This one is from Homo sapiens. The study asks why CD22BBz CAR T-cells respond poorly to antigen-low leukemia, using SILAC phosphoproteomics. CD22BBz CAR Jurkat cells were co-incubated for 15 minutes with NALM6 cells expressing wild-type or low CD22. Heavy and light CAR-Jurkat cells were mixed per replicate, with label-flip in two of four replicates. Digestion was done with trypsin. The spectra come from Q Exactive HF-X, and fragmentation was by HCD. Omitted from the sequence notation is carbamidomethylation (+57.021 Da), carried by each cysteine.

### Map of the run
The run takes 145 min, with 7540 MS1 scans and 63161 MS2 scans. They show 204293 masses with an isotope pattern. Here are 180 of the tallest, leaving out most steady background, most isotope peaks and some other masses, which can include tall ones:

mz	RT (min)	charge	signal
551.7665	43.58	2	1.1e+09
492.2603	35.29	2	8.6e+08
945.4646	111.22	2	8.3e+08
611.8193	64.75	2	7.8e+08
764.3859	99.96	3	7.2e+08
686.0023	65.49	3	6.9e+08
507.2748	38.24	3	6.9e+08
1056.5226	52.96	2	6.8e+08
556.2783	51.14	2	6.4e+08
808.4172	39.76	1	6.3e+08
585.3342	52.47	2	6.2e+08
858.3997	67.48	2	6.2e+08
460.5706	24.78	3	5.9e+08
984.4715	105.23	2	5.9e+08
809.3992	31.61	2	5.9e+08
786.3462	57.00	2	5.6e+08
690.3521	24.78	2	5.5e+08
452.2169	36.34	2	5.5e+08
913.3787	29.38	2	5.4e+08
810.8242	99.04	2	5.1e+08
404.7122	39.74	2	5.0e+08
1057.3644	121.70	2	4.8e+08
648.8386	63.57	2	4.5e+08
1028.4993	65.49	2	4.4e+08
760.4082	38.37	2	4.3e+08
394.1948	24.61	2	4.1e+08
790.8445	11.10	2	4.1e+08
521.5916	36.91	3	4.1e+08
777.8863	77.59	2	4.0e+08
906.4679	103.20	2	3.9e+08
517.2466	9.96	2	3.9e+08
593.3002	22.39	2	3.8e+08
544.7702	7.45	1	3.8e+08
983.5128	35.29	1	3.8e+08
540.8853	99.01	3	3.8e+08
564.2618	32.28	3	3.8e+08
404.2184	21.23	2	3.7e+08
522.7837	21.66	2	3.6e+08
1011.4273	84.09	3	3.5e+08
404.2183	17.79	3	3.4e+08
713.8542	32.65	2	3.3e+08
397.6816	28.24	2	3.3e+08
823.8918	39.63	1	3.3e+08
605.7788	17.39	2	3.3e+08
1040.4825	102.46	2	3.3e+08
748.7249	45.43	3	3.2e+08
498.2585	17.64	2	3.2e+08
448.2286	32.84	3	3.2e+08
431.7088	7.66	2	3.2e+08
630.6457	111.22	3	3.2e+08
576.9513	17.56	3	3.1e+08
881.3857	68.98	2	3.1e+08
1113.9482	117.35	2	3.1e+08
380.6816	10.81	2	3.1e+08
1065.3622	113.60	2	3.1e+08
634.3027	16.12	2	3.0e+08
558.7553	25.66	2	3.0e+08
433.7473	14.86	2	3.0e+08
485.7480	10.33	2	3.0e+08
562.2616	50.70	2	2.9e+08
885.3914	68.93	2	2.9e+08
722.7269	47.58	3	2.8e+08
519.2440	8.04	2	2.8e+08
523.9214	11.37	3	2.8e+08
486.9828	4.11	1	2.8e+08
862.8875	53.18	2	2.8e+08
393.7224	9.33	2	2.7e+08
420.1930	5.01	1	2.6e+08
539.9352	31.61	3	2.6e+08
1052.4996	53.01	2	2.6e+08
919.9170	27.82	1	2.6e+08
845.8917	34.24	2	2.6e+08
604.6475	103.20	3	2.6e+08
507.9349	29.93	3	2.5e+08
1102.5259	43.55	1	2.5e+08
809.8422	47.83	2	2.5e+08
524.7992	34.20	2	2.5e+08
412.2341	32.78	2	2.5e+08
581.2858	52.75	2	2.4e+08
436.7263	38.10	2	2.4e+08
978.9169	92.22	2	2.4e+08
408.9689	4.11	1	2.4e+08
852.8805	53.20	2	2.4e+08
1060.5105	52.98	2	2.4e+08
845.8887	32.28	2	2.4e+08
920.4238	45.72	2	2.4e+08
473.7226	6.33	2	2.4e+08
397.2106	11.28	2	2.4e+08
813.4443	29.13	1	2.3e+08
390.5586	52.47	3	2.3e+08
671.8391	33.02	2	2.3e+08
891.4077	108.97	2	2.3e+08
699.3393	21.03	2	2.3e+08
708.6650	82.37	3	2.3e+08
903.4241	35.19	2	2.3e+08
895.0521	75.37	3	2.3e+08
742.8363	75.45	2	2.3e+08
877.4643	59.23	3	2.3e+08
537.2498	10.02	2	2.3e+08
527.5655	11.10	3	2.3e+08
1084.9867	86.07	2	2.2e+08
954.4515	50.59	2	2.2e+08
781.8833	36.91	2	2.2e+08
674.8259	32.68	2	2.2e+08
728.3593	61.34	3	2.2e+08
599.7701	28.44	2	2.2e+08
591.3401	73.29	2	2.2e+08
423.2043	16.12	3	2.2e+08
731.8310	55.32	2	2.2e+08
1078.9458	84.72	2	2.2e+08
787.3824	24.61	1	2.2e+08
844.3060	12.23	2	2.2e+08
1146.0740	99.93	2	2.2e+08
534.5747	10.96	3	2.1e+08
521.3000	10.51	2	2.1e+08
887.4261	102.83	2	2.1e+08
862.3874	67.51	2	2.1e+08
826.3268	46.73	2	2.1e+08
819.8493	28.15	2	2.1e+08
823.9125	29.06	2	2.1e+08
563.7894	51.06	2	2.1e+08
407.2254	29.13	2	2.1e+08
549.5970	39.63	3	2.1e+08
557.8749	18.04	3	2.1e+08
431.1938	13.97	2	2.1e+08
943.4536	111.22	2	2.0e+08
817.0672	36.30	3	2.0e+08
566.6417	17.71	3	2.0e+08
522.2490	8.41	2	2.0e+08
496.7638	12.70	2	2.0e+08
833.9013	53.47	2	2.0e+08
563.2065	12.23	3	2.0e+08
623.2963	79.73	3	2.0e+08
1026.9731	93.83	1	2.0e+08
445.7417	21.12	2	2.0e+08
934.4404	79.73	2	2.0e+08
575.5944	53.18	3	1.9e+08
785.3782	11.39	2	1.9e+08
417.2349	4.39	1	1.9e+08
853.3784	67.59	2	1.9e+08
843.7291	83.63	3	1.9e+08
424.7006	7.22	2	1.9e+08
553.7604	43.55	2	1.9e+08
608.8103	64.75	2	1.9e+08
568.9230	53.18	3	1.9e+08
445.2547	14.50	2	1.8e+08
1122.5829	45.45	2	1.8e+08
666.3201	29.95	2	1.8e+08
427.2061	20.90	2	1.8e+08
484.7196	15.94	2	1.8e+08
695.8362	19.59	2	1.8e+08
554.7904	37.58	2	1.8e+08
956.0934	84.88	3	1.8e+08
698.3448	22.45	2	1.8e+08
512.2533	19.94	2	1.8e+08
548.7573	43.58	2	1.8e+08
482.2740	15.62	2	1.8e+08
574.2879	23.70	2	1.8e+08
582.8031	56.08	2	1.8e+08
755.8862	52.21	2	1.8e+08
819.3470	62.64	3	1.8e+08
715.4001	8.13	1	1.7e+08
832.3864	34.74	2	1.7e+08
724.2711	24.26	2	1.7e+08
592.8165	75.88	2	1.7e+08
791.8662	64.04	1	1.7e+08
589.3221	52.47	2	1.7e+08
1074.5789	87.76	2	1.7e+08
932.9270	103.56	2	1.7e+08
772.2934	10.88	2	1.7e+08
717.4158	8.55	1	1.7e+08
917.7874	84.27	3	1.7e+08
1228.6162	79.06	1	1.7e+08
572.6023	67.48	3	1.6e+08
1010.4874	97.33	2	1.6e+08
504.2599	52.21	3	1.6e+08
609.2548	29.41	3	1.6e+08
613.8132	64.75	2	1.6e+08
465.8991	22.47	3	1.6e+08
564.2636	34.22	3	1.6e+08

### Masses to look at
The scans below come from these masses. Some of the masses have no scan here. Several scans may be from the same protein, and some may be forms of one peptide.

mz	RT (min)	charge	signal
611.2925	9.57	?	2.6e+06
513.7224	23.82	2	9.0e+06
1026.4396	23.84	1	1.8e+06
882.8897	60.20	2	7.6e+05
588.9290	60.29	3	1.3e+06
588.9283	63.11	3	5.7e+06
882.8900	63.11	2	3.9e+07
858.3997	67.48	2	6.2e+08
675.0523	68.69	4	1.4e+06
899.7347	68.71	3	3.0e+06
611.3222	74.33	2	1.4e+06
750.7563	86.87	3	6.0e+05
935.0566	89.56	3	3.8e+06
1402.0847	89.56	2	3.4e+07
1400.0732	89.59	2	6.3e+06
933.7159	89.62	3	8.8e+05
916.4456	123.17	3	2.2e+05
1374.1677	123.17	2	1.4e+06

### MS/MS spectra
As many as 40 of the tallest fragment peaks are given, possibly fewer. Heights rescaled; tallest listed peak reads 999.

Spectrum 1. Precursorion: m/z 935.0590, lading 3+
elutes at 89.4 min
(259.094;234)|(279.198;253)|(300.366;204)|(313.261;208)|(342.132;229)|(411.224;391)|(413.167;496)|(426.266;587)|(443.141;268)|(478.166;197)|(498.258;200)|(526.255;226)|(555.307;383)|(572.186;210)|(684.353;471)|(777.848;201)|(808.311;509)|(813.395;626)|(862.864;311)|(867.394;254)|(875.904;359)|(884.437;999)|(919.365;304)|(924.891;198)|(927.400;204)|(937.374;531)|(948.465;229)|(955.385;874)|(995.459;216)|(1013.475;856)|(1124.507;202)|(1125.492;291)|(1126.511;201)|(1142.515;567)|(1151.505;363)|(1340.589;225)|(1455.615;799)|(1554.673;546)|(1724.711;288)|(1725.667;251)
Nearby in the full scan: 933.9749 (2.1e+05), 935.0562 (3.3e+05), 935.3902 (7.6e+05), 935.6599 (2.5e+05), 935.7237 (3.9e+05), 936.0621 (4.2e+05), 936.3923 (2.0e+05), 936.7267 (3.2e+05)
Candidates:
1. TTQSM[Oxidation]QDFPVVDS[Phospho]EEEAEEEFQK[Label:2H(4)] (99%)
From: Tuftelin-interacting protein 11 (TFIP11, Q9UBB9)
Marked peaks:
(259.094;234) (int. EE)|(279.198;253) (y(2))|(300.366;204) (unknown)|(313.261;208) (unknown)|(342.132;229) (unknown)|(411.224;391) (int. PVVD)|(413.167;496) (unknown)|(426.266;587) (y(3))|(443.141;268) (unknown)|(478.166;197) (unknown)|(498.258;200) (unknown)|(526.255;226) (unknown)|(555.307;383) (y(4))|(572.186;210) (unknown)|(684.353;471) (y(5))|(777.848;201) (y(13)-H3PO4++)|(808.311;509) (b(7))|(813.395;626) (y(6))|(862.864;311) (unknown)|(867.394;254) (unknown)|(875.904;359) (y(15)-H3PO4++)|(884.437;999) (y(7))|(919.365;304) (unknown)|(924.891;198) (y(15)++)|(927.400;204) (unknown)|(937.374;531) (b(8)-H2O)|(948.465;229) (unknown)|(955.385;874) (b(8))|(995.459;216) (y(8)-H2O)|(1013.475;856) (y(8))|(1124.507;202) (y(9)-H2O)|(1125.492;291) (y(9)-NH3)|(1126.511;201) (unknown)|(1142.515;567) (y(9))|(1151.505;363) (b(10))|(1340.589;225) (y(11)-H3PO4)|(1455.615;799) (y(12)-H3PO4)|(1554.673;546) (y(13)-H3PO4)|(1724.711;288) (unknown)|(1725.667;251) (unknown)

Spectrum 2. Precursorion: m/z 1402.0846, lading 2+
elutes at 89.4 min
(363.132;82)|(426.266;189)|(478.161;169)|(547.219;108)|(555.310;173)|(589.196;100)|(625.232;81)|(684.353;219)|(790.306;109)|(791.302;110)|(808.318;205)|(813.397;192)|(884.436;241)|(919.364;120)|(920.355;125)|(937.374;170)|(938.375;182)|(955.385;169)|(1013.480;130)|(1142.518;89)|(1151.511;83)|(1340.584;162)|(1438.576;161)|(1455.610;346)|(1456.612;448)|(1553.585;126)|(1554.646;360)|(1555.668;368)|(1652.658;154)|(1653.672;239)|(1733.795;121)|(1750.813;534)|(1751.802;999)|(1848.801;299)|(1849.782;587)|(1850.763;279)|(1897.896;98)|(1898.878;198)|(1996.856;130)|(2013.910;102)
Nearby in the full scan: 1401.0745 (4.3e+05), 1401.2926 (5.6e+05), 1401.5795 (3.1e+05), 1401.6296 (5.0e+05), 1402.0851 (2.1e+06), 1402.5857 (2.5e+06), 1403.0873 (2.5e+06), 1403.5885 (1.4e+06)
The same neutral mass as scan 1, in a different charge state and at about the same time. Recurring here: scan 1's b(10), y(3), y(4), y(5), y(6), y(7), y(8) and y(9).
Candidates:
1. TTQSM[Oxidation]QDFPVVDS[Phospho]EEEAEEEFQK[Label:2H(4)] (99%)
From: Tuftelin-interacting protein 11 (TFIP11, Q9UBB9)
Marked peaks:
(363.132;82) (int. QSM[Oxidation])|(426.266;189) (y(3))|(478.161;169) (int. SM[Oxidation]QD)|(547.219;108) (b(5)-H2O)|(555.310;173) (y(4))|(589.196;100) (unknown)|(625.232;81) (unknown)|(684.353;219) (y(5))|(790.306;109) (b(7)-H2O)|(791.302;110) (b(7)-NH3)|(808.318;205) (b(7))|(813.397;192) (y(6))|(884.436;241) (y(7))|(919.364;120) (unknown)|(920.355;125) (unknown)|(937.374;170) (b(8)-H2O)|(938.375;182) (b(8)-H2O 13C)|(955.385;169) (b(8))|(1013.480;130) (y(8))|(1142.518;89) (y(9))|(1151.511;83) (b(10))|(1340.584;162) (y(11)-H3PO4)|(1438.576;161) (y(11))|(1455.610;346) (y(12)-H3PO4)|(1456.612;448) (y(12)-H3PO4 13C)|(1553.585;126) (y(12))|(1554.646;360) (unknown)|(1555.668;368) (unknown)|(1652.658;154) (y(13))|(1653.672;239) (y(13) 13C)|(1733.795;121) (unknown)|(1750.813;534) (y(15)-H3PO4)|(1751.802;999) (y(15)-H3PO4 13C)|(1848.801;299) (y(15))|(1849.782;587) (unknown)|(1850.763;279) (unknown)|(1897.896;98) (y(16)-H3PO4)|(1898.878;198) (unknown)|(1996.856;130) (unknown)|(2013.910;102) (unknown)

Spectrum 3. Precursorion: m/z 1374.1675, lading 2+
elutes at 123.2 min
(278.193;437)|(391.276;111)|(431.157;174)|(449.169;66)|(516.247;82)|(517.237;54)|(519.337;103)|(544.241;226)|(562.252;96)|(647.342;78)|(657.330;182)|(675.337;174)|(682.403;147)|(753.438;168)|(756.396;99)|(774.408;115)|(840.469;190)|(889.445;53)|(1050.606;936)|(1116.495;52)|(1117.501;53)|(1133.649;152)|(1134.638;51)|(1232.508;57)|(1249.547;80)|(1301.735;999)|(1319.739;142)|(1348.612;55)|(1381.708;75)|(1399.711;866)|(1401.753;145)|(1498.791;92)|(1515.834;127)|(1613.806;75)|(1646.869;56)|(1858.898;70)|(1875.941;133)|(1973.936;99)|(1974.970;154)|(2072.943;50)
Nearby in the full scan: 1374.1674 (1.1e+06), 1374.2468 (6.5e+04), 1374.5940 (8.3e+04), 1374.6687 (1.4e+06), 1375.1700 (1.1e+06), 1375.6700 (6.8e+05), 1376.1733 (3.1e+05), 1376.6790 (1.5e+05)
Candidates:
1. EFGDLLVDNMDVPAT[Phospho]PLSAYQIPR[Label:13C(6)] (99%)
From: GRB2-associated-binding protein 2 (GAB2, Q9UQC2)
Marked peaks:
(278.193;437) (y(2))|(391.276;111) (y(3))|(431.157;174) (b(4)-H2O)|(449.169;66) (b(4))|(516.247;82) (unknown)|(517.237;54) (unknown)|(519.337;103) (y(4))|(544.241;226) (b(5)-H2O)|(562.252;96) (b(5))|(647.342;78) (a(6))|(657.330;182) (b(6)-H2O)|(675.337;174) (b(6))|(682.403;147) (y(5))|(753.438;168) (y(6))|(756.396;99) (b(7)-H2O)|(774.408;115) (b(7))|(840.469;190) (y(7))|(889.445;53) (unknown)|(1050.606;936) (y(9))|(1116.495;52) (unknown)|(1117.501;53) (b(10)-NH3)|(1133.649;152) (y(10)-H3PO4)|(1134.638;51) (unknown)|(1232.508;57) (b(11)-NH3)|(1249.547;80) (b(11))|(1301.735;999) (y(12)-H3PO4)|(1319.739;142) (unknown)|(1348.612;55) (b(12))|(1381.708;75) (y(12)-H2O)|(1399.711;866) (y(12))|(1401.753;145) (unknown)|(1498.791;92) (y(13))|(1515.834;127) (y(14)-H3PO4)|(1613.806;75) (y(14))|(1646.869;56) (y(15)-H3PO4)|(1858.898;70) (y(16))|(1875.941;133) (y(17)-H3PO4)|(1973.936;99) (y(17))|(1974.970;154) (unknown)|(2072.943;50) (unknown)

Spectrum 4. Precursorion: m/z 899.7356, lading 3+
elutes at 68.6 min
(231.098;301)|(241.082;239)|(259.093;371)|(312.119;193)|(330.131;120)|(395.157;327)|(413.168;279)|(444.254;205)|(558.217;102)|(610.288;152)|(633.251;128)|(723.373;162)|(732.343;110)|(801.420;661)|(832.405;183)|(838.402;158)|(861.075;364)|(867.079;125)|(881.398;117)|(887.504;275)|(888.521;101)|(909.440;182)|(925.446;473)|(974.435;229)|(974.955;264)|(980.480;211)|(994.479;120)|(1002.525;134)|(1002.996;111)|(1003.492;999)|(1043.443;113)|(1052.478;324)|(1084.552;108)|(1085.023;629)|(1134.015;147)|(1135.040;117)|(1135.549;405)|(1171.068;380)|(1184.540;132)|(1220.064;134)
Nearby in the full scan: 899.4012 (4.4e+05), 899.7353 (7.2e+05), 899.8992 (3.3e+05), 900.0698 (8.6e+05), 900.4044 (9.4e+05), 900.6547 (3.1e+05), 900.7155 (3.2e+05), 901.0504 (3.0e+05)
Candidates:
1. EEATYGVWAER[Label:13C(6)]DS[Phospho]DDER[Label:13C(6)]PSFGGK[Label:2H(4)] (90%)
From: Tuftelin-interacting protein 11 (TFIP11, Q9UBB9)
Marked peaks:
(231.098;301) (a(2))|(241.082;239) (b(2)-H2O)|(259.093;371) (b(2))|(312.119;193) (b(3)-H2O)|(330.131;120) (b(3))|(395.157;327) (unknown)|(413.168;279) (b(4)-H2O)|(444.254;205) (y(8)++)|(558.217;102) (unknown)|(610.288;152) (unknown)|(633.251;128) (b(6)-H2O)|(723.373;162) (unknown)|(732.343;110) (unknown)|(801.420;661) (unknown)|(832.405;183) (y(15)-H3PO4++)|(838.402;158) (unknown)|(861.075;364) (unknown)|(867.079;125) (parent-H3PO4+++)|(881.398;117) (y(15)++)|(887.504;275) (y(8))|(888.521;101) (unknown)|(909.440;182) (unknown)|(925.446;473) (y(16)-H3PO4++)|(974.435;229) (y(16)++)|(974.955;264) (unknown)|(980.480;211) (unknown)|(994.479;120) (unknown)|(1002.525;134) (y(9))|(1002.996;111) (unknown)|(1003.492;999) (y(18)-H3PO4++)|(1043.443;113) (unknown)|(1052.478;324) (y(18)++)|(1084.552;108) (unknown)|(1085.023;629) (y(19)-H3PO4++)|(1134.015;147) (y(19)++)|(1135.040;117) (unknown)|(1135.549;405) (y(20)-H3PO4++)|(1171.068;380) (y(21)-H3PO4++)|(1184.540;132) (y(20)++)|(1220.064;134) (y(21)++)

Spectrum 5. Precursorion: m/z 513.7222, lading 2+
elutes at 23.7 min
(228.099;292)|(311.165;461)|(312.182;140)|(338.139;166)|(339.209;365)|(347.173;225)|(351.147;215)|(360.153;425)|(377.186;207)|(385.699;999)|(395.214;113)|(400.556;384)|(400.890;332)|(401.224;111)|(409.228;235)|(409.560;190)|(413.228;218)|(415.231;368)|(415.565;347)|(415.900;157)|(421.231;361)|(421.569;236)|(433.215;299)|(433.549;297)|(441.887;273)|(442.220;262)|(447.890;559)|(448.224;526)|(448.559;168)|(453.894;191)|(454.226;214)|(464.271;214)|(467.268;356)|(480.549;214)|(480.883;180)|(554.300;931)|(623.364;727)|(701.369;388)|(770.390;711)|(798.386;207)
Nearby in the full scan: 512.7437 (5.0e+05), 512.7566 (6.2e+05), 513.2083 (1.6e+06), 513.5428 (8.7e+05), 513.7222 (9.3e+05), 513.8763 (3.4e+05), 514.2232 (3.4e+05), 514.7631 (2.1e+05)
Candidates:
1. SAS[Phospho]FSQGTR[Label:13C(6)] (95%)
From: GRB2-associated-binding protein 2 (GAB2, Q9UQC2)
Marked peaks:
(228.099;292) (b(3)-H3PO4)|(311.165;461) (unknown)|(312.182;140) (unknown)|(338.139;166) (unknown)|(339.209;365) (y(3))|(347.173;225) (unknown)|(351.147;215) (unknown)|(360.153;425) (unknown)|(377.186;207) (unknown)|(385.699;999) (y(7)-H3PO4++)|(395.214;113) (unknown)|(400.556;384) (unknown)|(400.890;332) (unknown)|(401.224;111) (unknown)|(409.228;235) (unknown)|(409.560;190) (unknown)|(413.228;218) (unknown)|(415.231;368) (unknown)|(415.565;347) (unknown)|(415.900;157) (unknown)|(421.231;361) (unknown)|(421.569;236) (unknown)|(433.215;299) (unknown)|(433.549;297) (unknown)|(441.887;273) (unknown)|(442.220;262) (unknown)|(447.890;559) (unknown)|(448.224;526) (unknown)|(448.559;168) (unknown)|(453.894;191) (unknown)|(454.226;214) (unknown)|(464.271;214) (unknown)|(467.268;356) (y(4))|(480.549;214) (unknown)|(480.883;180) (unknown)|(554.300;931) (y(5))|(623.364;727) (unknown)|(701.369;388) (y(6))|(770.390;711) (y(7)-H3PO4)|(798.386;207) (unknown)

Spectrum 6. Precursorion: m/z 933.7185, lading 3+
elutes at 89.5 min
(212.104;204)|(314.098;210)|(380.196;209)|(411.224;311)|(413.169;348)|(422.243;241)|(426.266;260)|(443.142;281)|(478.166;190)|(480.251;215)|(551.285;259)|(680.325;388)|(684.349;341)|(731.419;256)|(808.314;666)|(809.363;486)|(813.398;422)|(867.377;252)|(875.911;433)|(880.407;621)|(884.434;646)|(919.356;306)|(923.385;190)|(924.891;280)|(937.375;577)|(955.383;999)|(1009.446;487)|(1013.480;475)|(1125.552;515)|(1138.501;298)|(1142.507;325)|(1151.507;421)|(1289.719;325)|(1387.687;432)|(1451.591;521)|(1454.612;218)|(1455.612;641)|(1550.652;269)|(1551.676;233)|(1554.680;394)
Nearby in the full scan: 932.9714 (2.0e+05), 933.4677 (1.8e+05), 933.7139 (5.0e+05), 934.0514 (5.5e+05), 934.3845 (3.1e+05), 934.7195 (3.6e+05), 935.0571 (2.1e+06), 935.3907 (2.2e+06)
Compared with scan 2, the neutral mass is about 4.02 Da lighter. The peaks in common include that scan's b(7), b(8) and b(10). Shifted by that mass: that scan's y(3) to 422.243, y(4) to 551.285, y(5) to 680.325, y(6) to 809.363, y(7) to 880.407.
Candidates:
1. TTQSM[Oxidation]QDFPVVDS[Phospho]EEEAEEEFQK (99%)
From: Tuftelin-interacting protein 11 (TFIP11, Q9UBB9)
Marked peaks:
(212.104;204) (unknown)|(314.098;210) (unknown)|(380.196;209) (unknown)|(411.224;311) (int. PVVD)|(413.169;348) (unknown)|(422.243;241) (y(3))|(426.266;260) (unknown)|(443.142;281) (unknown)|(478.166;190) (unknown)|(480.251;215) (unknown)|(551.285;259) (y(4))|(680.325;388) (y(5))|(684.349;341) (unknown)|(731.419;256) (unknown)|(808.314;666) (b(7))|(809.363;486) (y(6))|(813.398;422) (unknown)|(867.377;252) (unknown)|(875.911;433) (unknown)|(880.407;621) (y(7))|(884.434;646) (unknown)|(919.356;306) (unknown)|(923.385;190) (unknown)|(924.891;280) (unknown)|(937.375;577) (b(8)-H2O)|(955.383;999) (b(8))|(1009.446;487) (y(8))|(1013.480;475) (unknown)|(1125.552;515) (unknown)|(1138.501;298) (y(9))|(1142.507;325) (unknown)|(1151.507;421) (b(10))|(1289.719;325) (unknown)|(1387.687;432) (unknown)|(1451.591;521) (y(12)-H3PO4)|(1454.612;218) (unknown)|(1455.612;641) (unknown)|(1550.652;269) (y(13)-H3PO4)|(1551.676;233) (unknown)|(1554.680;394) (unknown)

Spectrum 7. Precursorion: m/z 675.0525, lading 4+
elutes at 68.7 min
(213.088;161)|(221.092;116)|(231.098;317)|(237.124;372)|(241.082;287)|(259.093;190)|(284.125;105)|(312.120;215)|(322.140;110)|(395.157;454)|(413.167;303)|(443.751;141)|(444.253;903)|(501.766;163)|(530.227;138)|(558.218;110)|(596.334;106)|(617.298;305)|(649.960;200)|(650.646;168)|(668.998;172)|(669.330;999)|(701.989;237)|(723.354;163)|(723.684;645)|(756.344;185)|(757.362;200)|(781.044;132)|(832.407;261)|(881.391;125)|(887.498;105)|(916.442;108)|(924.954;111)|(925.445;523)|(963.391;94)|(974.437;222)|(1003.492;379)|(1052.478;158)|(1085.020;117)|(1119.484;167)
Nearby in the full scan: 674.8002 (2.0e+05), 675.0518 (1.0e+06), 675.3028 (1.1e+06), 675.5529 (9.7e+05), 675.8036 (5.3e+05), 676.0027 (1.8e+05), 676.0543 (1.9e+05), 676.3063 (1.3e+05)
The same neutral mass as scan 4, in a different charge state and at about the same time. The peaks in common include that scan's b(2), y(8), y(8)++, y(15)++, y(16)++ and y(18)++.
Candidates:
1. EEATYGVWAER[Label:13C(6)]DS[Phospho]DDER[Label:13C(6)]PSFGGK[Label:2H(4)] (90%)
From: Tuftelin-interacting protein 11 (TFIP11, Q9UBB9)
Marked peaks:
(213.088;161) (unknown)|(221.092;116) (int. YG)|(231.098;317) (a(2))|(237.124;372) (unknown)|(241.082;287) (b(2)-H2O)|(259.093;190) (b(2))|(284.125;105) (unknown)|(312.120;215) (b(3)-H2O)|(322.140;110) (int. TYG)|(395.157;454) (unknown)|(413.167;303) (b(4)-H2O)|(443.751;141) (unknown)|(444.253;903) (y(8)++)|(501.766;163) (y(9)++)|(530.227;138) (unknown)|(558.218;110) (unknown)|(596.334;106) (y(6))|(617.298;305) (unknown)|(649.960;200) (y(16)+++)|(650.646;168) (unknown)|(668.998;172) (unknown)|(669.330;999) (unknown)|(701.989;237) (y(18)+++)|(723.354;163) (unknown)|(723.684;645) (unknown)|(756.344;185) (y(19)+++)|(757.362;200) (unknown)|(781.044;132) (unknown)|(832.407;261) (y(15)-H3PO4++)|(881.391;125) (y(15)++)|(887.498;105) (y(8))|(916.442;108) (unknown)|(924.954;111) (unknown)|(925.445;523) (y(16)-H3PO4++)|(963.391;94) (unknown)|(974.437;222) (y(16)++)|(1003.492;379) (y(18)-H3PO4++)|(1052.478;158) (y(18)++)|(1085.020;117) (y(19)-H3PO4++)|(1119.484;167) (unknown)

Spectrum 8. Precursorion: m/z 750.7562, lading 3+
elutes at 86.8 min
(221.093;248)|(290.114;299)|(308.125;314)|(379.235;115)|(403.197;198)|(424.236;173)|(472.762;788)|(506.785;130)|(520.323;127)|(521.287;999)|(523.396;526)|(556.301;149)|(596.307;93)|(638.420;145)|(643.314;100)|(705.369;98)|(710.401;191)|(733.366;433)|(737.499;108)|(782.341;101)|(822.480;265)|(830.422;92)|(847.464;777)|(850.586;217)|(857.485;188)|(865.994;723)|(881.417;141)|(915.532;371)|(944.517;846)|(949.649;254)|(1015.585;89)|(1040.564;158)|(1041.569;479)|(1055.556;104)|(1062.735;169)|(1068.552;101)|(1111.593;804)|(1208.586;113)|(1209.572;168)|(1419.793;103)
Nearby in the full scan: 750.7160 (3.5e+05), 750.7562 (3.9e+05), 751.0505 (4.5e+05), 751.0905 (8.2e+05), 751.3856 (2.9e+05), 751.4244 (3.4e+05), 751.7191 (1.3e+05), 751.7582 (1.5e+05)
Candidates:
1. GYSLVSGGTDNHLVLVDLR[Label:13C(6)]PK[Label:2H(4)] (99%)
From: Serine hydroxymethyltransferase, mitochondrial (SHMT2, P34897)
Marked peaks:
(221.093;248) (b(2))|(290.114;299) (b(3)-H2O)|(308.125;314) (b(3))|(379.235;115) (unknown)|(403.197;198) (b(4)-H2O)|(424.236;173) (unknown)|(472.762;788) (unknown)|(506.785;130) (unknown)|(520.323;127) (unknown)|(521.287;999) (unknown)|(523.396;526) (y(4))|(556.301;149) (unknown)|(596.307;93) (unknown)|(638.420;145) (y(5))|(643.314;100) (unknown)|(705.369;98) (unknown)|(710.401;191) (unknown)|(733.366;433) (unknown)|(737.499;108) (y(6))|(782.341;101) (unknown)|(822.480;265) (y(15)++)|(830.422;92) (unknown)|(847.464;777) (unknown)|(850.586;217) (y(7))|(857.485;188) (y(16)-NH3++)|(865.994;723) (y(16)++)|(881.417;141) (unknown)|(915.532;371) (y(17)++)|(944.517;846) (unknown)|(949.649;254) (y(8))|(1015.585;89) (y(19)++)|(1040.564;158) (unknown)|(1041.569;479) (b(20)-H2O++)|(1055.556;104) (unknown)|(1062.735;169) (y(9))|(1068.552;101) (unknown)|(1111.593;804) (unknown)|(1208.586;113) (unknown)|(1209.572;168) (unknown)|(1419.793;103) (unknown)

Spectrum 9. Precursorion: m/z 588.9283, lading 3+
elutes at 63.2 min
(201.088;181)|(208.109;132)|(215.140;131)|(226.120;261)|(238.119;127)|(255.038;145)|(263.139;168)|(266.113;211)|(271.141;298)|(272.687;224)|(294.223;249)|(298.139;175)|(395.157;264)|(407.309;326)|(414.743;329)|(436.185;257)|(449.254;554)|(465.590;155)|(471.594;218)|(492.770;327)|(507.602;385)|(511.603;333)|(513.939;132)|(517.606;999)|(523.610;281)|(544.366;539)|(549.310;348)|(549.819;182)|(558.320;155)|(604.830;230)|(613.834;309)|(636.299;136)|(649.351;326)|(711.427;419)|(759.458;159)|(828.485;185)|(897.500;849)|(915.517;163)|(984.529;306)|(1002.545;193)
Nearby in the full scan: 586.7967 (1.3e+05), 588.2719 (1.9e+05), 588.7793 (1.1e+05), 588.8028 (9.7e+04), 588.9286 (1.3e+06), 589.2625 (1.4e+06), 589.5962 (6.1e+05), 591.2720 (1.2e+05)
Candidates:
1. SS[Phospho]PAELSSS[Phospho]SQHLLR[Label:13C(6)] (70%)
2. S[Phospho]SPAELSSS[Phospho]SQHLLR[Label:13C(6)] (20%)
From: GRB2-associated-binding protein 2 (GAB2, Q9UQC2)
Marked peaks, assuming the first:
(201.088;181) (unknown)|(208.109;132) (unknown)|(215.140;131) (unknown)|(226.120;261) (unknown)|(238.119;127) (unknown)|(255.038;145) (b(2))|(263.139;168) (unknown)|(266.113;211) (unknown)|(271.141;298) (unknown)|(272.687;224) (y(4)++)|(294.223;249) (y(2))|(298.139;175) (int. PAE)|(395.157;264) (unknown)|(407.309;326) (y(3))|(414.743;329) (y(7)-H3PO4++)|(436.185;257) (unknown)|(449.254;554) (unknown)|(465.590;155) (unknown)|(471.594;218) (unknown)|(492.770;327) (unknown)|(507.602;385) (unknown)|(511.603;333) (unknown)|(513.939;132) (unknown)|(517.606;999) (unknown)|(523.610;281) (unknown)|(544.366;539) (y(4))|(549.310;348) (unknown)|(549.819;182) (unknown)|(558.320;155) (y(10)-H3PO4++)|(604.830;230) (unknown)|(613.834;309) (unknown)|(636.299;136) (unknown)|(649.351;326) (unknown)|(711.427;419) (unknown)|(759.458;159) (y(6))|(828.485;185) (y(7)-H3PO4)|(897.500;849) (unknown)|(915.517;163) (y(8)-H3PO4)|(984.529;306) (unknown)|(1002.545;193) (y(9)-H3PO4)

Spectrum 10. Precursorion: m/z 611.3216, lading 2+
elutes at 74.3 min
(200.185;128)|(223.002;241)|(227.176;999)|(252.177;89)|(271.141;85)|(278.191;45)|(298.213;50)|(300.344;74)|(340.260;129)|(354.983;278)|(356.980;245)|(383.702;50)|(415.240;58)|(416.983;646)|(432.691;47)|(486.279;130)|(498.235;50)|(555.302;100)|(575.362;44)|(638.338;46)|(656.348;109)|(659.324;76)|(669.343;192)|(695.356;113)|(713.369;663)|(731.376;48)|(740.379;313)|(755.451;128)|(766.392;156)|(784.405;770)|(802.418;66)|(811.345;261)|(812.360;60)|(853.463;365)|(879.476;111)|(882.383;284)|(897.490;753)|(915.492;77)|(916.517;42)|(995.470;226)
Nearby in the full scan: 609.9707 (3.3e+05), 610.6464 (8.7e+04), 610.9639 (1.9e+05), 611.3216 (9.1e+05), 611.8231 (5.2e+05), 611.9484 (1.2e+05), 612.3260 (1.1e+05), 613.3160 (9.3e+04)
Candidates:
1. LIIAGTS[Phospho]AYAR[Label:13C(6)] (85%)
2. LIIAGT[Phospho]SAYAR[Label:13C(6)] (10%)
From: Serine hydroxymethyltransferase, mitochondrial (SHMT2, P34897)
Marked peaks, assuming the first:
(200.185;128) (unknown)|(223.002;241) (unknown)|(227.176;999) (b(2))|(252.177;89) (y(2))|(271.141;85) (unknown)|(278.191;45) (unknown)|(298.213;50) (int. IIA)|(300.344;74) (unknown)|(340.260;129) (b(3))|(354.983;278) (unknown)|(356.980;245) (unknown)|(383.702;50) (unknown)|(415.240;58) (y(3))|(416.983;646) (unknown)|(432.691;47) (y(8)-H2O++)|(486.279;130) (y(4))|(498.235;50) (y(9)++)|(555.302;100) (y(5)-H3PO4)|(575.362;44) (unknown)|(638.338;46) (unknown)|(656.348;109) (y(6)-H3PO4)|(659.324;76) (unknown)|(669.343;192) (unknown)|(695.356;113) (unknown)|(713.369;663) (y(7)-H3PO4)|(731.376;48) (unknown)|(740.379;313) (unknown)|(755.451;128) (unknown)|(766.392;156) (unknown)|(784.405;770) (y(8)-H3PO4)|(802.418;66) (unknown)|(811.345;261) (y(7))|(812.360;60) (unknown)|(853.463;365) (unknown)|(879.476;111) (unknown)|(882.383;284) (y(8))|(897.490;753) (y(9)-H3PO4)|(915.492;77) (unknown)|(916.517;42) (unknown)|(995.470;226) (y(9))

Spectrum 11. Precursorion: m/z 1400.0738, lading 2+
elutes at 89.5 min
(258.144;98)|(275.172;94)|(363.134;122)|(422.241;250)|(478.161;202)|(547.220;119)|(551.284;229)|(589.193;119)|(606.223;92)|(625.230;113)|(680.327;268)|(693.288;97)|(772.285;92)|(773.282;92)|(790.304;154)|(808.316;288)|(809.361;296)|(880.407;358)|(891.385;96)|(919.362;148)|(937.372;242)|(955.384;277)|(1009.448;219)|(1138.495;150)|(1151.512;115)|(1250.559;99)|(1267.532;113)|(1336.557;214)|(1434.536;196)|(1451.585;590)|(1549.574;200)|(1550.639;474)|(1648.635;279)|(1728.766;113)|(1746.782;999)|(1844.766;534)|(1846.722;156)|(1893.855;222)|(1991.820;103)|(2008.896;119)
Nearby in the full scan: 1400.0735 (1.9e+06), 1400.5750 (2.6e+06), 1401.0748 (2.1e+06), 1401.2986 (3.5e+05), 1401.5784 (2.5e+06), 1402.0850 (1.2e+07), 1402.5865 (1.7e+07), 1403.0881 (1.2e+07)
The same neutral mass as scan 6, at another charge and at about the same time. The peaks in common include scan 6's b(10), y(3), y(4), y(5), y(6), y(7), y(8) and y(9).
Candidates:
1. TTQSM[Oxidation]QDFPVVDS[Phospho]EEEAEEEFQK (99%)
From: Tuftelin-interacting protein 11 (TFIP11, Q9UBB9)
Marked peaks:
(258.144;98) (y(2)-NH3)|(275.172;94) (y(2))|(363.134;122) (int. QSM[Oxidation])|(422.241;250) (y(3))|(478.161;202) (int. SM[Oxidation]QD)|(547.220;119) (b(5)-H2O)|(551.284;229) (y(4))|(589.193;119) (unknown)|(606.223;92) (unknown)|(625.230;113) (unknown)|(680.327;268) (y(5))|(693.288;97) (b(6))|(772.285;92) (unknown)|(773.282;92) (unknown)|(790.304;154) (b(7)-H2O)|(808.316;288) (b(7))|(809.361;296) (y(6))|(880.407;358) (y(7))|(891.385;96) (b(8)-CH4SO)|(919.362;148) (unknown)|(937.372;242) (b(8)-H2O)|(955.384;277) (b(8))|(1009.448;219) (y(8))|(1138.495;150) (y(9))|(1151.512;115) (b(10))|(1250.559;99) (unknown)|(1267.532;113) (y(10))|(1336.557;214) (y(11)-H3PO4)|(1434.536;196) (y(11))|(1451.585;590) (y(12)-H3PO4)|(1549.574;200) (y(12))|(1550.639;474) (y(13)-H3PO4)|(1648.635;279) (y(13))|(1728.766;113) (unknown)|(1746.782;999) (y(15)-H3PO4)|(1844.766;534) (y(15))|(1846.722;156) (unknown)|(1893.855;222) (y(16)-H3PO4)|(1991.820;103) (y(16))|(2008.896;119) (unknown)

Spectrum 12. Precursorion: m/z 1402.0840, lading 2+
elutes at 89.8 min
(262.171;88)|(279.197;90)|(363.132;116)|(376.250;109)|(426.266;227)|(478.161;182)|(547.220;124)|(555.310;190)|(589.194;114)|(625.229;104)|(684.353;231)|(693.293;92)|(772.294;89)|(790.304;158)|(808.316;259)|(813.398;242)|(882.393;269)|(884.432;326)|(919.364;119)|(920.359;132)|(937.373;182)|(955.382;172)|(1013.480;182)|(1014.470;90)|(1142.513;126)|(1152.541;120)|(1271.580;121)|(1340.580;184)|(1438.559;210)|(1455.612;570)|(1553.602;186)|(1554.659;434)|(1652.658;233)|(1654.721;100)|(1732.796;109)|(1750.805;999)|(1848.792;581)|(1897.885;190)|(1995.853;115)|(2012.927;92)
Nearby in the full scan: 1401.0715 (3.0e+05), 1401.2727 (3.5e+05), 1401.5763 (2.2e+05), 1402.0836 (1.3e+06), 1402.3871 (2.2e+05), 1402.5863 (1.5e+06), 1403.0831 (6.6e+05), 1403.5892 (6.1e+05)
The same precursor as scan 2 and at about the same time. Recurring here: that scan's y(6), y(7), y(8), y(9), y(11), y(12), y(13) and y(15).
Candidates:
1. TTQSM[Oxidation]QDFPVVDS[Phospho]EEEAEEEFQK[Label:2H(4)] (99%)
From: Tuftelin-interacting protein 11 (TFIP11, Q9UBB9)
Marked peaks:
(262.171;88) (y(2)-NH3)|(279.197;90) (y(2))|(363.132;116) (int. QSM[Oxidation])|(376.250;109) (unknown)|(426.266;227) (y(3))|(478.161;182) (int. SM[Oxidation]QD)|(547.220;124) (b(5)-H2O)|(555.310;190) (y(4))|(589.194;114) (unknown)|(625.229;104) (unknown)|(684.353;231) (y(5))|(693.293;92) (b(6))|(772.294;89) (unknown)|(790.304;158) (b(7)-H2O)|(808.316;259) (b(7))|(813.398;242) (y(6))|(882.393;269) (unknown)|(884.432;326) (y(7))|(919.364;119) (unknown)|(920.359;132) (unknown)|(937.373;182) (b(8)-H2O)|(955.382;172) (b(8))|(1013.480;182) (y(8))|(1014.470;90) (unknown)|(1142.513;126) (y(9))|(1152.541;120) (unknown)|(1271.580;121) (unknown)|(1340.580;184) (y(11)-H3PO4)|(1438.559;210) (y(11))|(1455.612;570) (y(12)-H3PO4)|(1553.602;186) (y(12))|(1554.659;434) (unknown)|(1652.658;233) (y(13))|(1654.721;100) (unknown)|(1732.796;109) (unknown)|(1750.805;999) (y(15)-H3PO4)|(1848.792;581) (y(15))|(1897.885;190) (y(16)-H3PO4)|(1995.853;115) (y(16))|(2012.927;92) (unknown)

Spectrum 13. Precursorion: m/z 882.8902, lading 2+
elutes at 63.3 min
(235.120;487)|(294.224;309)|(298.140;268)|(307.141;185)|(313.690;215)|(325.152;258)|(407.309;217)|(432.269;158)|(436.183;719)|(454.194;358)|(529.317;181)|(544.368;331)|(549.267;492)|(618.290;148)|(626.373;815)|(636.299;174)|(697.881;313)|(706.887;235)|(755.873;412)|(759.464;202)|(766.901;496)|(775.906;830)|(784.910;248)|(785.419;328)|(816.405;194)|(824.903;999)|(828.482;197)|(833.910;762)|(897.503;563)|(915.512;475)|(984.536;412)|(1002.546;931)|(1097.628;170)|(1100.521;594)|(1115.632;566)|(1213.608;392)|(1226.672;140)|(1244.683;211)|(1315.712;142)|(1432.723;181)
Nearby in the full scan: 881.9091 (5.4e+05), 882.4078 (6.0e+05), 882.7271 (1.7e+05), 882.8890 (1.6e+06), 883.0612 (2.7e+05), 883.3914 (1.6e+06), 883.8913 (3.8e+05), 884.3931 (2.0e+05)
Candidates:
1. SS[Phospho]PAELSSS[Phospho]SQHLLR[Label:13C(6)] (80%)
2. SS[Phospho]PAELSSSS[Phospho]QHLLR[Label:13C(6)] (5%)
3. S[Phospho]SPAELSSS[Phospho]SQHLLR[Label:13C(6)] (5%)
From: GRB2-associated-binding protein 2 (GAB2, Q9UQC2)
Marked peaks, assuming the first:
(235.120;487) (unknown)|(294.224;309) (y(2))|(298.140;268) (int. PAE)|(307.141;185) (unknown)|(313.690;215) (unknown)|(325.152;258) (b(4)-H3PO4)|(407.309;217) (y(3))|(432.269;158) (unknown)|(436.183;719) (unknown)|(454.194;358) (b(5)-H3PO4)|(529.317;181) (unknown)|(544.368;331) (y(4))|(549.267;492) (unknown)|(618.290;148) (unknown)|(626.373;815) (unknown)|(636.299;174) (unknown)|(697.881;313) (unknown)|(706.887;235) (y(13)-H3PO4++)|(755.873;412) (y(13)++)|(759.464;202) (y(6))|(766.901;496) (unknown)|(775.906;830) (unknown)|(784.910;248) (unknown)|(785.419;328) (unknown)|(816.405;194) (unknown)|(824.903;999) (unknown)|(828.482;197) (y(7)-H3PO4)|(833.910;762) (unknown)|(897.503;563) (unknown)|(915.512;475) (y(8)-H3PO4)|(984.536;412) (unknown)|(1002.546;931) (y(9)-H3PO4)|(1097.628;170) (unknown)|(1100.521;594) (y(9))|(1115.632;566) (y(10)-H3PO4)|(1213.608;392) (y(10))|(1226.672;140) (unknown)|(1244.683;211) (y(11)-H3PO4)|(1315.712;142) (y(12)-H3PO4)|(1432.723;181) (unknown)

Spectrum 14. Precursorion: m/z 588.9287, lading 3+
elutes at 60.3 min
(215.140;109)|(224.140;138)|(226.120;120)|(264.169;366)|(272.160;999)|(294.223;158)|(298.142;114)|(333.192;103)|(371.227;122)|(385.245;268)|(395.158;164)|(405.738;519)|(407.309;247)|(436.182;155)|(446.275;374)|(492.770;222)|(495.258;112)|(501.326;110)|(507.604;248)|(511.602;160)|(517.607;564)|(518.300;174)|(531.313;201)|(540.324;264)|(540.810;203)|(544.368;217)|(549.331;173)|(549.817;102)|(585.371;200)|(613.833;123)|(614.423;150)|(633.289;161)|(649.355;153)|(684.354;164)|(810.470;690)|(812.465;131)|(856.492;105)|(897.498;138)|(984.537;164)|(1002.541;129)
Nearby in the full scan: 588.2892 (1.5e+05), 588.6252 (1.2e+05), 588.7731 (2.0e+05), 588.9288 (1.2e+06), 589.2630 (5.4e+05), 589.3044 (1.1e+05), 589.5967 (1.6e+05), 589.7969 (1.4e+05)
Candidates:
1. SS[Phospho]PAELSSSS[Phospho]QHLLR[Label:13C(6)] (40%)
2. S[Phospho]SPAELSSSS[Phospho]QHLLR[Label:13C(6)] (15%)
3. SS[Phospho]PAELSSS[Phospho]SQHLLR[Label:13C(6)] (5%)
4. something unlisted (40%)
From: GRB2-associated-binding protein 2 (GAB2, Q9UQC2), if the peptide is right
Marked peaks, assuming the first:
(215.140;109) (unknown)|(224.140;138) (unknown)|(226.120;120) (unknown)|(264.169;366) (y(4)-NH3++)|(272.160;999) (unknown)|(294.223;158) (y(2))|(298.142;114) (unknown)|(333.192;103) (unknown)|(371.227;122) (y(6)-H3PO4++)|(385.245;268) (unknown)|(395.158;164) (unknown)|(405.738;519) (unknown)|(407.309;247) (y(3))|(436.182;155) (unknown)|(446.275;374) (unknown)|(492.770;222) (unknown)|(495.258;112) (unknown)|(501.326;110) (unknown)|(507.604;248) (unknown)|(511.602;160) (unknown)|(517.607;564) (unknown)|(518.300;174) (unknown)|(531.313;201) (unknown)|(540.324;264) (unknown)|(540.810;203) (unknown)|(544.368;217) (y(4))|(549.331;173) (unknown)|(549.817;102) (unknown)|(585.371;200) (unknown)|(613.833;123) (unknown)|(614.423;150) (unknown)|(633.289;161) (unknown)|(649.355;153) (unknown)|(684.354;164) (unknown)|(810.470;690) (unknown)|(812.465;131) (unknown)|(856.492;105) (unknown)|(897.498;138) (unknown)|(984.537;164) (unknown)|(1002.541;129) (y(9)-H3PO4)

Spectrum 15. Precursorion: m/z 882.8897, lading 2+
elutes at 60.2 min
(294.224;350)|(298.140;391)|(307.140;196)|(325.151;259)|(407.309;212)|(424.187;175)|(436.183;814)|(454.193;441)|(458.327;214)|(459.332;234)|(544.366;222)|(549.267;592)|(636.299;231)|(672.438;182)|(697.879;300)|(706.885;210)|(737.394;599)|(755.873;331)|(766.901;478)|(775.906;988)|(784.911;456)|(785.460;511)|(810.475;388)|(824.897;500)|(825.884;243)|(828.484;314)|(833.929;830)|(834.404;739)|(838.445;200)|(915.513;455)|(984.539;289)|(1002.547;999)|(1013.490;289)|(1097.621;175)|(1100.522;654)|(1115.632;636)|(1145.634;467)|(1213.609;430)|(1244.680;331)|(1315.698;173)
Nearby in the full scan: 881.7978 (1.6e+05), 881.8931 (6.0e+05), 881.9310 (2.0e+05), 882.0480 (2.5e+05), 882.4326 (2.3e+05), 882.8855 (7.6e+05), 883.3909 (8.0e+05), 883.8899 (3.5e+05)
Candidates:
1. SS[Phospho]PAELSSSS[Phospho]QHLLR[Label:13C(6)] (70%)
2. SS[Phospho]PAELSSS[Phospho]SQHLLR[Label:13C(6)] (20%)
3. S[Phospho]SPAELSSSS[Phospho]QHLLR[Label:13C(6)] (5%)
From: GRB2-associated-binding protein 2 (GAB2, Q9UQC2)
Marked peaks, assuming the first:
(294.224;350) (y(2))|(298.140;391) (int. PAE)|(307.140;196) (unknown)|(325.151;259) (b(4)-H3PO4)|(407.309;212) (y(3))|(424.187;175) (unknown)|(436.183;814) (unknown)|(454.193;441) (b(5)-H3PO4)|(458.327;214) (unknown)|(459.332;234) (unknown)|(544.366;222) (y(4))|(549.267;592) (unknown)|(636.299;231) (unknown)|(672.438;182) (unknown)|(697.879;300) (unknown)|(706.885;210) (y(13)-H3PO4++)|(737.394;599) (unknown)|(755.873;331) (y(13)++)|(766.901;478) (unknown)|(775.906;988) (unknown)|(784.911;456) (unknown)|(785.460;511) (unknown)|(810.475;388) (unknown)|(824.897;500) (unknown)|(825.884;243) (unknown)|(828.484;314) (y(7)-H3PO4)|(833.929;830) (unknown)|(834.404;739) (unknown)|(838.445;200) (unknown)|(915.513;455) (y(8)-H3PO4)|(984.539;289) (unknown)|(1002.547;999) (y(9)-H3PO4)|(1013.490;289) (y(8))|(1097.621;175) (unknown)|(1100.522;654) (y(9))|(1115.632;636) (y(10)-H3PO4)|(1145.634;467) (unknown)|(1213.609;430) (y(10))|(1244.680;331) (y(11)-H3PO4)|(1315.698;173) (y(12)-H3PO4)

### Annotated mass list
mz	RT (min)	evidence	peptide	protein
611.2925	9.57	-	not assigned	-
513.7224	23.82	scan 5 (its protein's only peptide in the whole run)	SAS[Phospho]FSQGTR[Label:13C(6)]	GAB2 (rests on one peptide)
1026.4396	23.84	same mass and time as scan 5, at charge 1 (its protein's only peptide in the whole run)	SAS[Phospho]FSQGTR[Label:13C(6)]	GAB2 (rests on one peptide)
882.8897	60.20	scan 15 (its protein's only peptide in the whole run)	SS[Phospho]PAELSSSS[Phospho]QHLLR[Label:13C(6)] (site uncertain)	GAB2 (rests on one peptide)
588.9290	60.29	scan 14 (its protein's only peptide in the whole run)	SS[Phospho]PAELSSSS[Phospho]QHLLR[Label:13C(6)] (only a guess)	GAB2, if the peptide is right (rests on one peptide)
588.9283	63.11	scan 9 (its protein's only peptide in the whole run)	SS[Phospho]PAELSSS[Phospho]SQHLLR[Label:13C(6)] (site uncertain)	GAB2 (rests on one peptide)
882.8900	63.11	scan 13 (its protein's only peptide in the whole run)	SS[Phospho]PAELSSS[Phospho]SQHLLR[Label:13C(6)] (site uncertain)	GAB2 (rests on one peptide)
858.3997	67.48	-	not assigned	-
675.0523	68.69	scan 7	EEATYGVWAER[Label:13C(6)]DS[Phospho]DDER[Label:13C(6)]PSFGGK[Label:2H(4)]	TFIP11
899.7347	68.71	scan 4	EEATYGVWAER[Label:13C(6)]DS[Phospho]DDER[Label:13C(6)]PSFGGK[Label:2H(4)]	TFIP11
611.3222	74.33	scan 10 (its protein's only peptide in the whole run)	LIIAGTS[Phospho]AYAR[Label:13C(6)] (site uncertain)	SHMT2 (rests on one peptide)
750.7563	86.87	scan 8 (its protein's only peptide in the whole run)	GYSLVSGGTDNHLVLVDLR[Label:13C(6)]PK[Label:2H(4)]	SHMT2 (rests on one peptide)
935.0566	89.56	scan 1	TTQSM[Oxidation]QDFPVVDS[Phospho]EEEAEEEFQK[Label:2H(4)]	TFIP11
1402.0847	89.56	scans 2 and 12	TTQSM[Oxidation]QDFPVVDS[Phospho]EEEAEEEFQK[Label:2H(4)]	TFIP11
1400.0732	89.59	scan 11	TTQSM[Oxidation]QDFPVVDS[Phospho]EEEAEEEFQK	TFIP11
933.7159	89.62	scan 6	TTQSM[Oxidation]QDFPVVDS[Phospho]EEEAEEEFQK	TFIP11
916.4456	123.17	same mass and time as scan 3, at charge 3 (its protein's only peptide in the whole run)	EFGDLLVDNMDVPAT[Phospho]PLSAYQIPR[Label:13C(6)]	GAB2 (rests on one peptide)
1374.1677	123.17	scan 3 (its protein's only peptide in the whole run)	EFGDLLVDNMDVPAT[Phospho]PLSAYQIPR[Label:13C(6)]	GAB2 (rests on one peptide)

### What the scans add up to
- Scans 1, 2, 4, 6, 7, 11 and 12: 2 peptides of Tuftelin-interacting protein 11 (TFIP11, Q9UBB9). These scans cover residues 47-69 and 198-220 of its 837 residues.
- Scans 3, 5, 9, 13 and 15: 3 peptides of GRB2-associated-binding protein 2 (GAB2, Q9UQC2). These scans cover residues 140-154, 208-216 and 305-328 of its 676 residues. Scan 14 may belong here too.
- Scans 8 and 10: 2 peptides of Serine hydroxymethyltransferase, mitochondrial (SHMT2, P34897). These scans cover residues 220-230 and 369-389 of its 504 residues.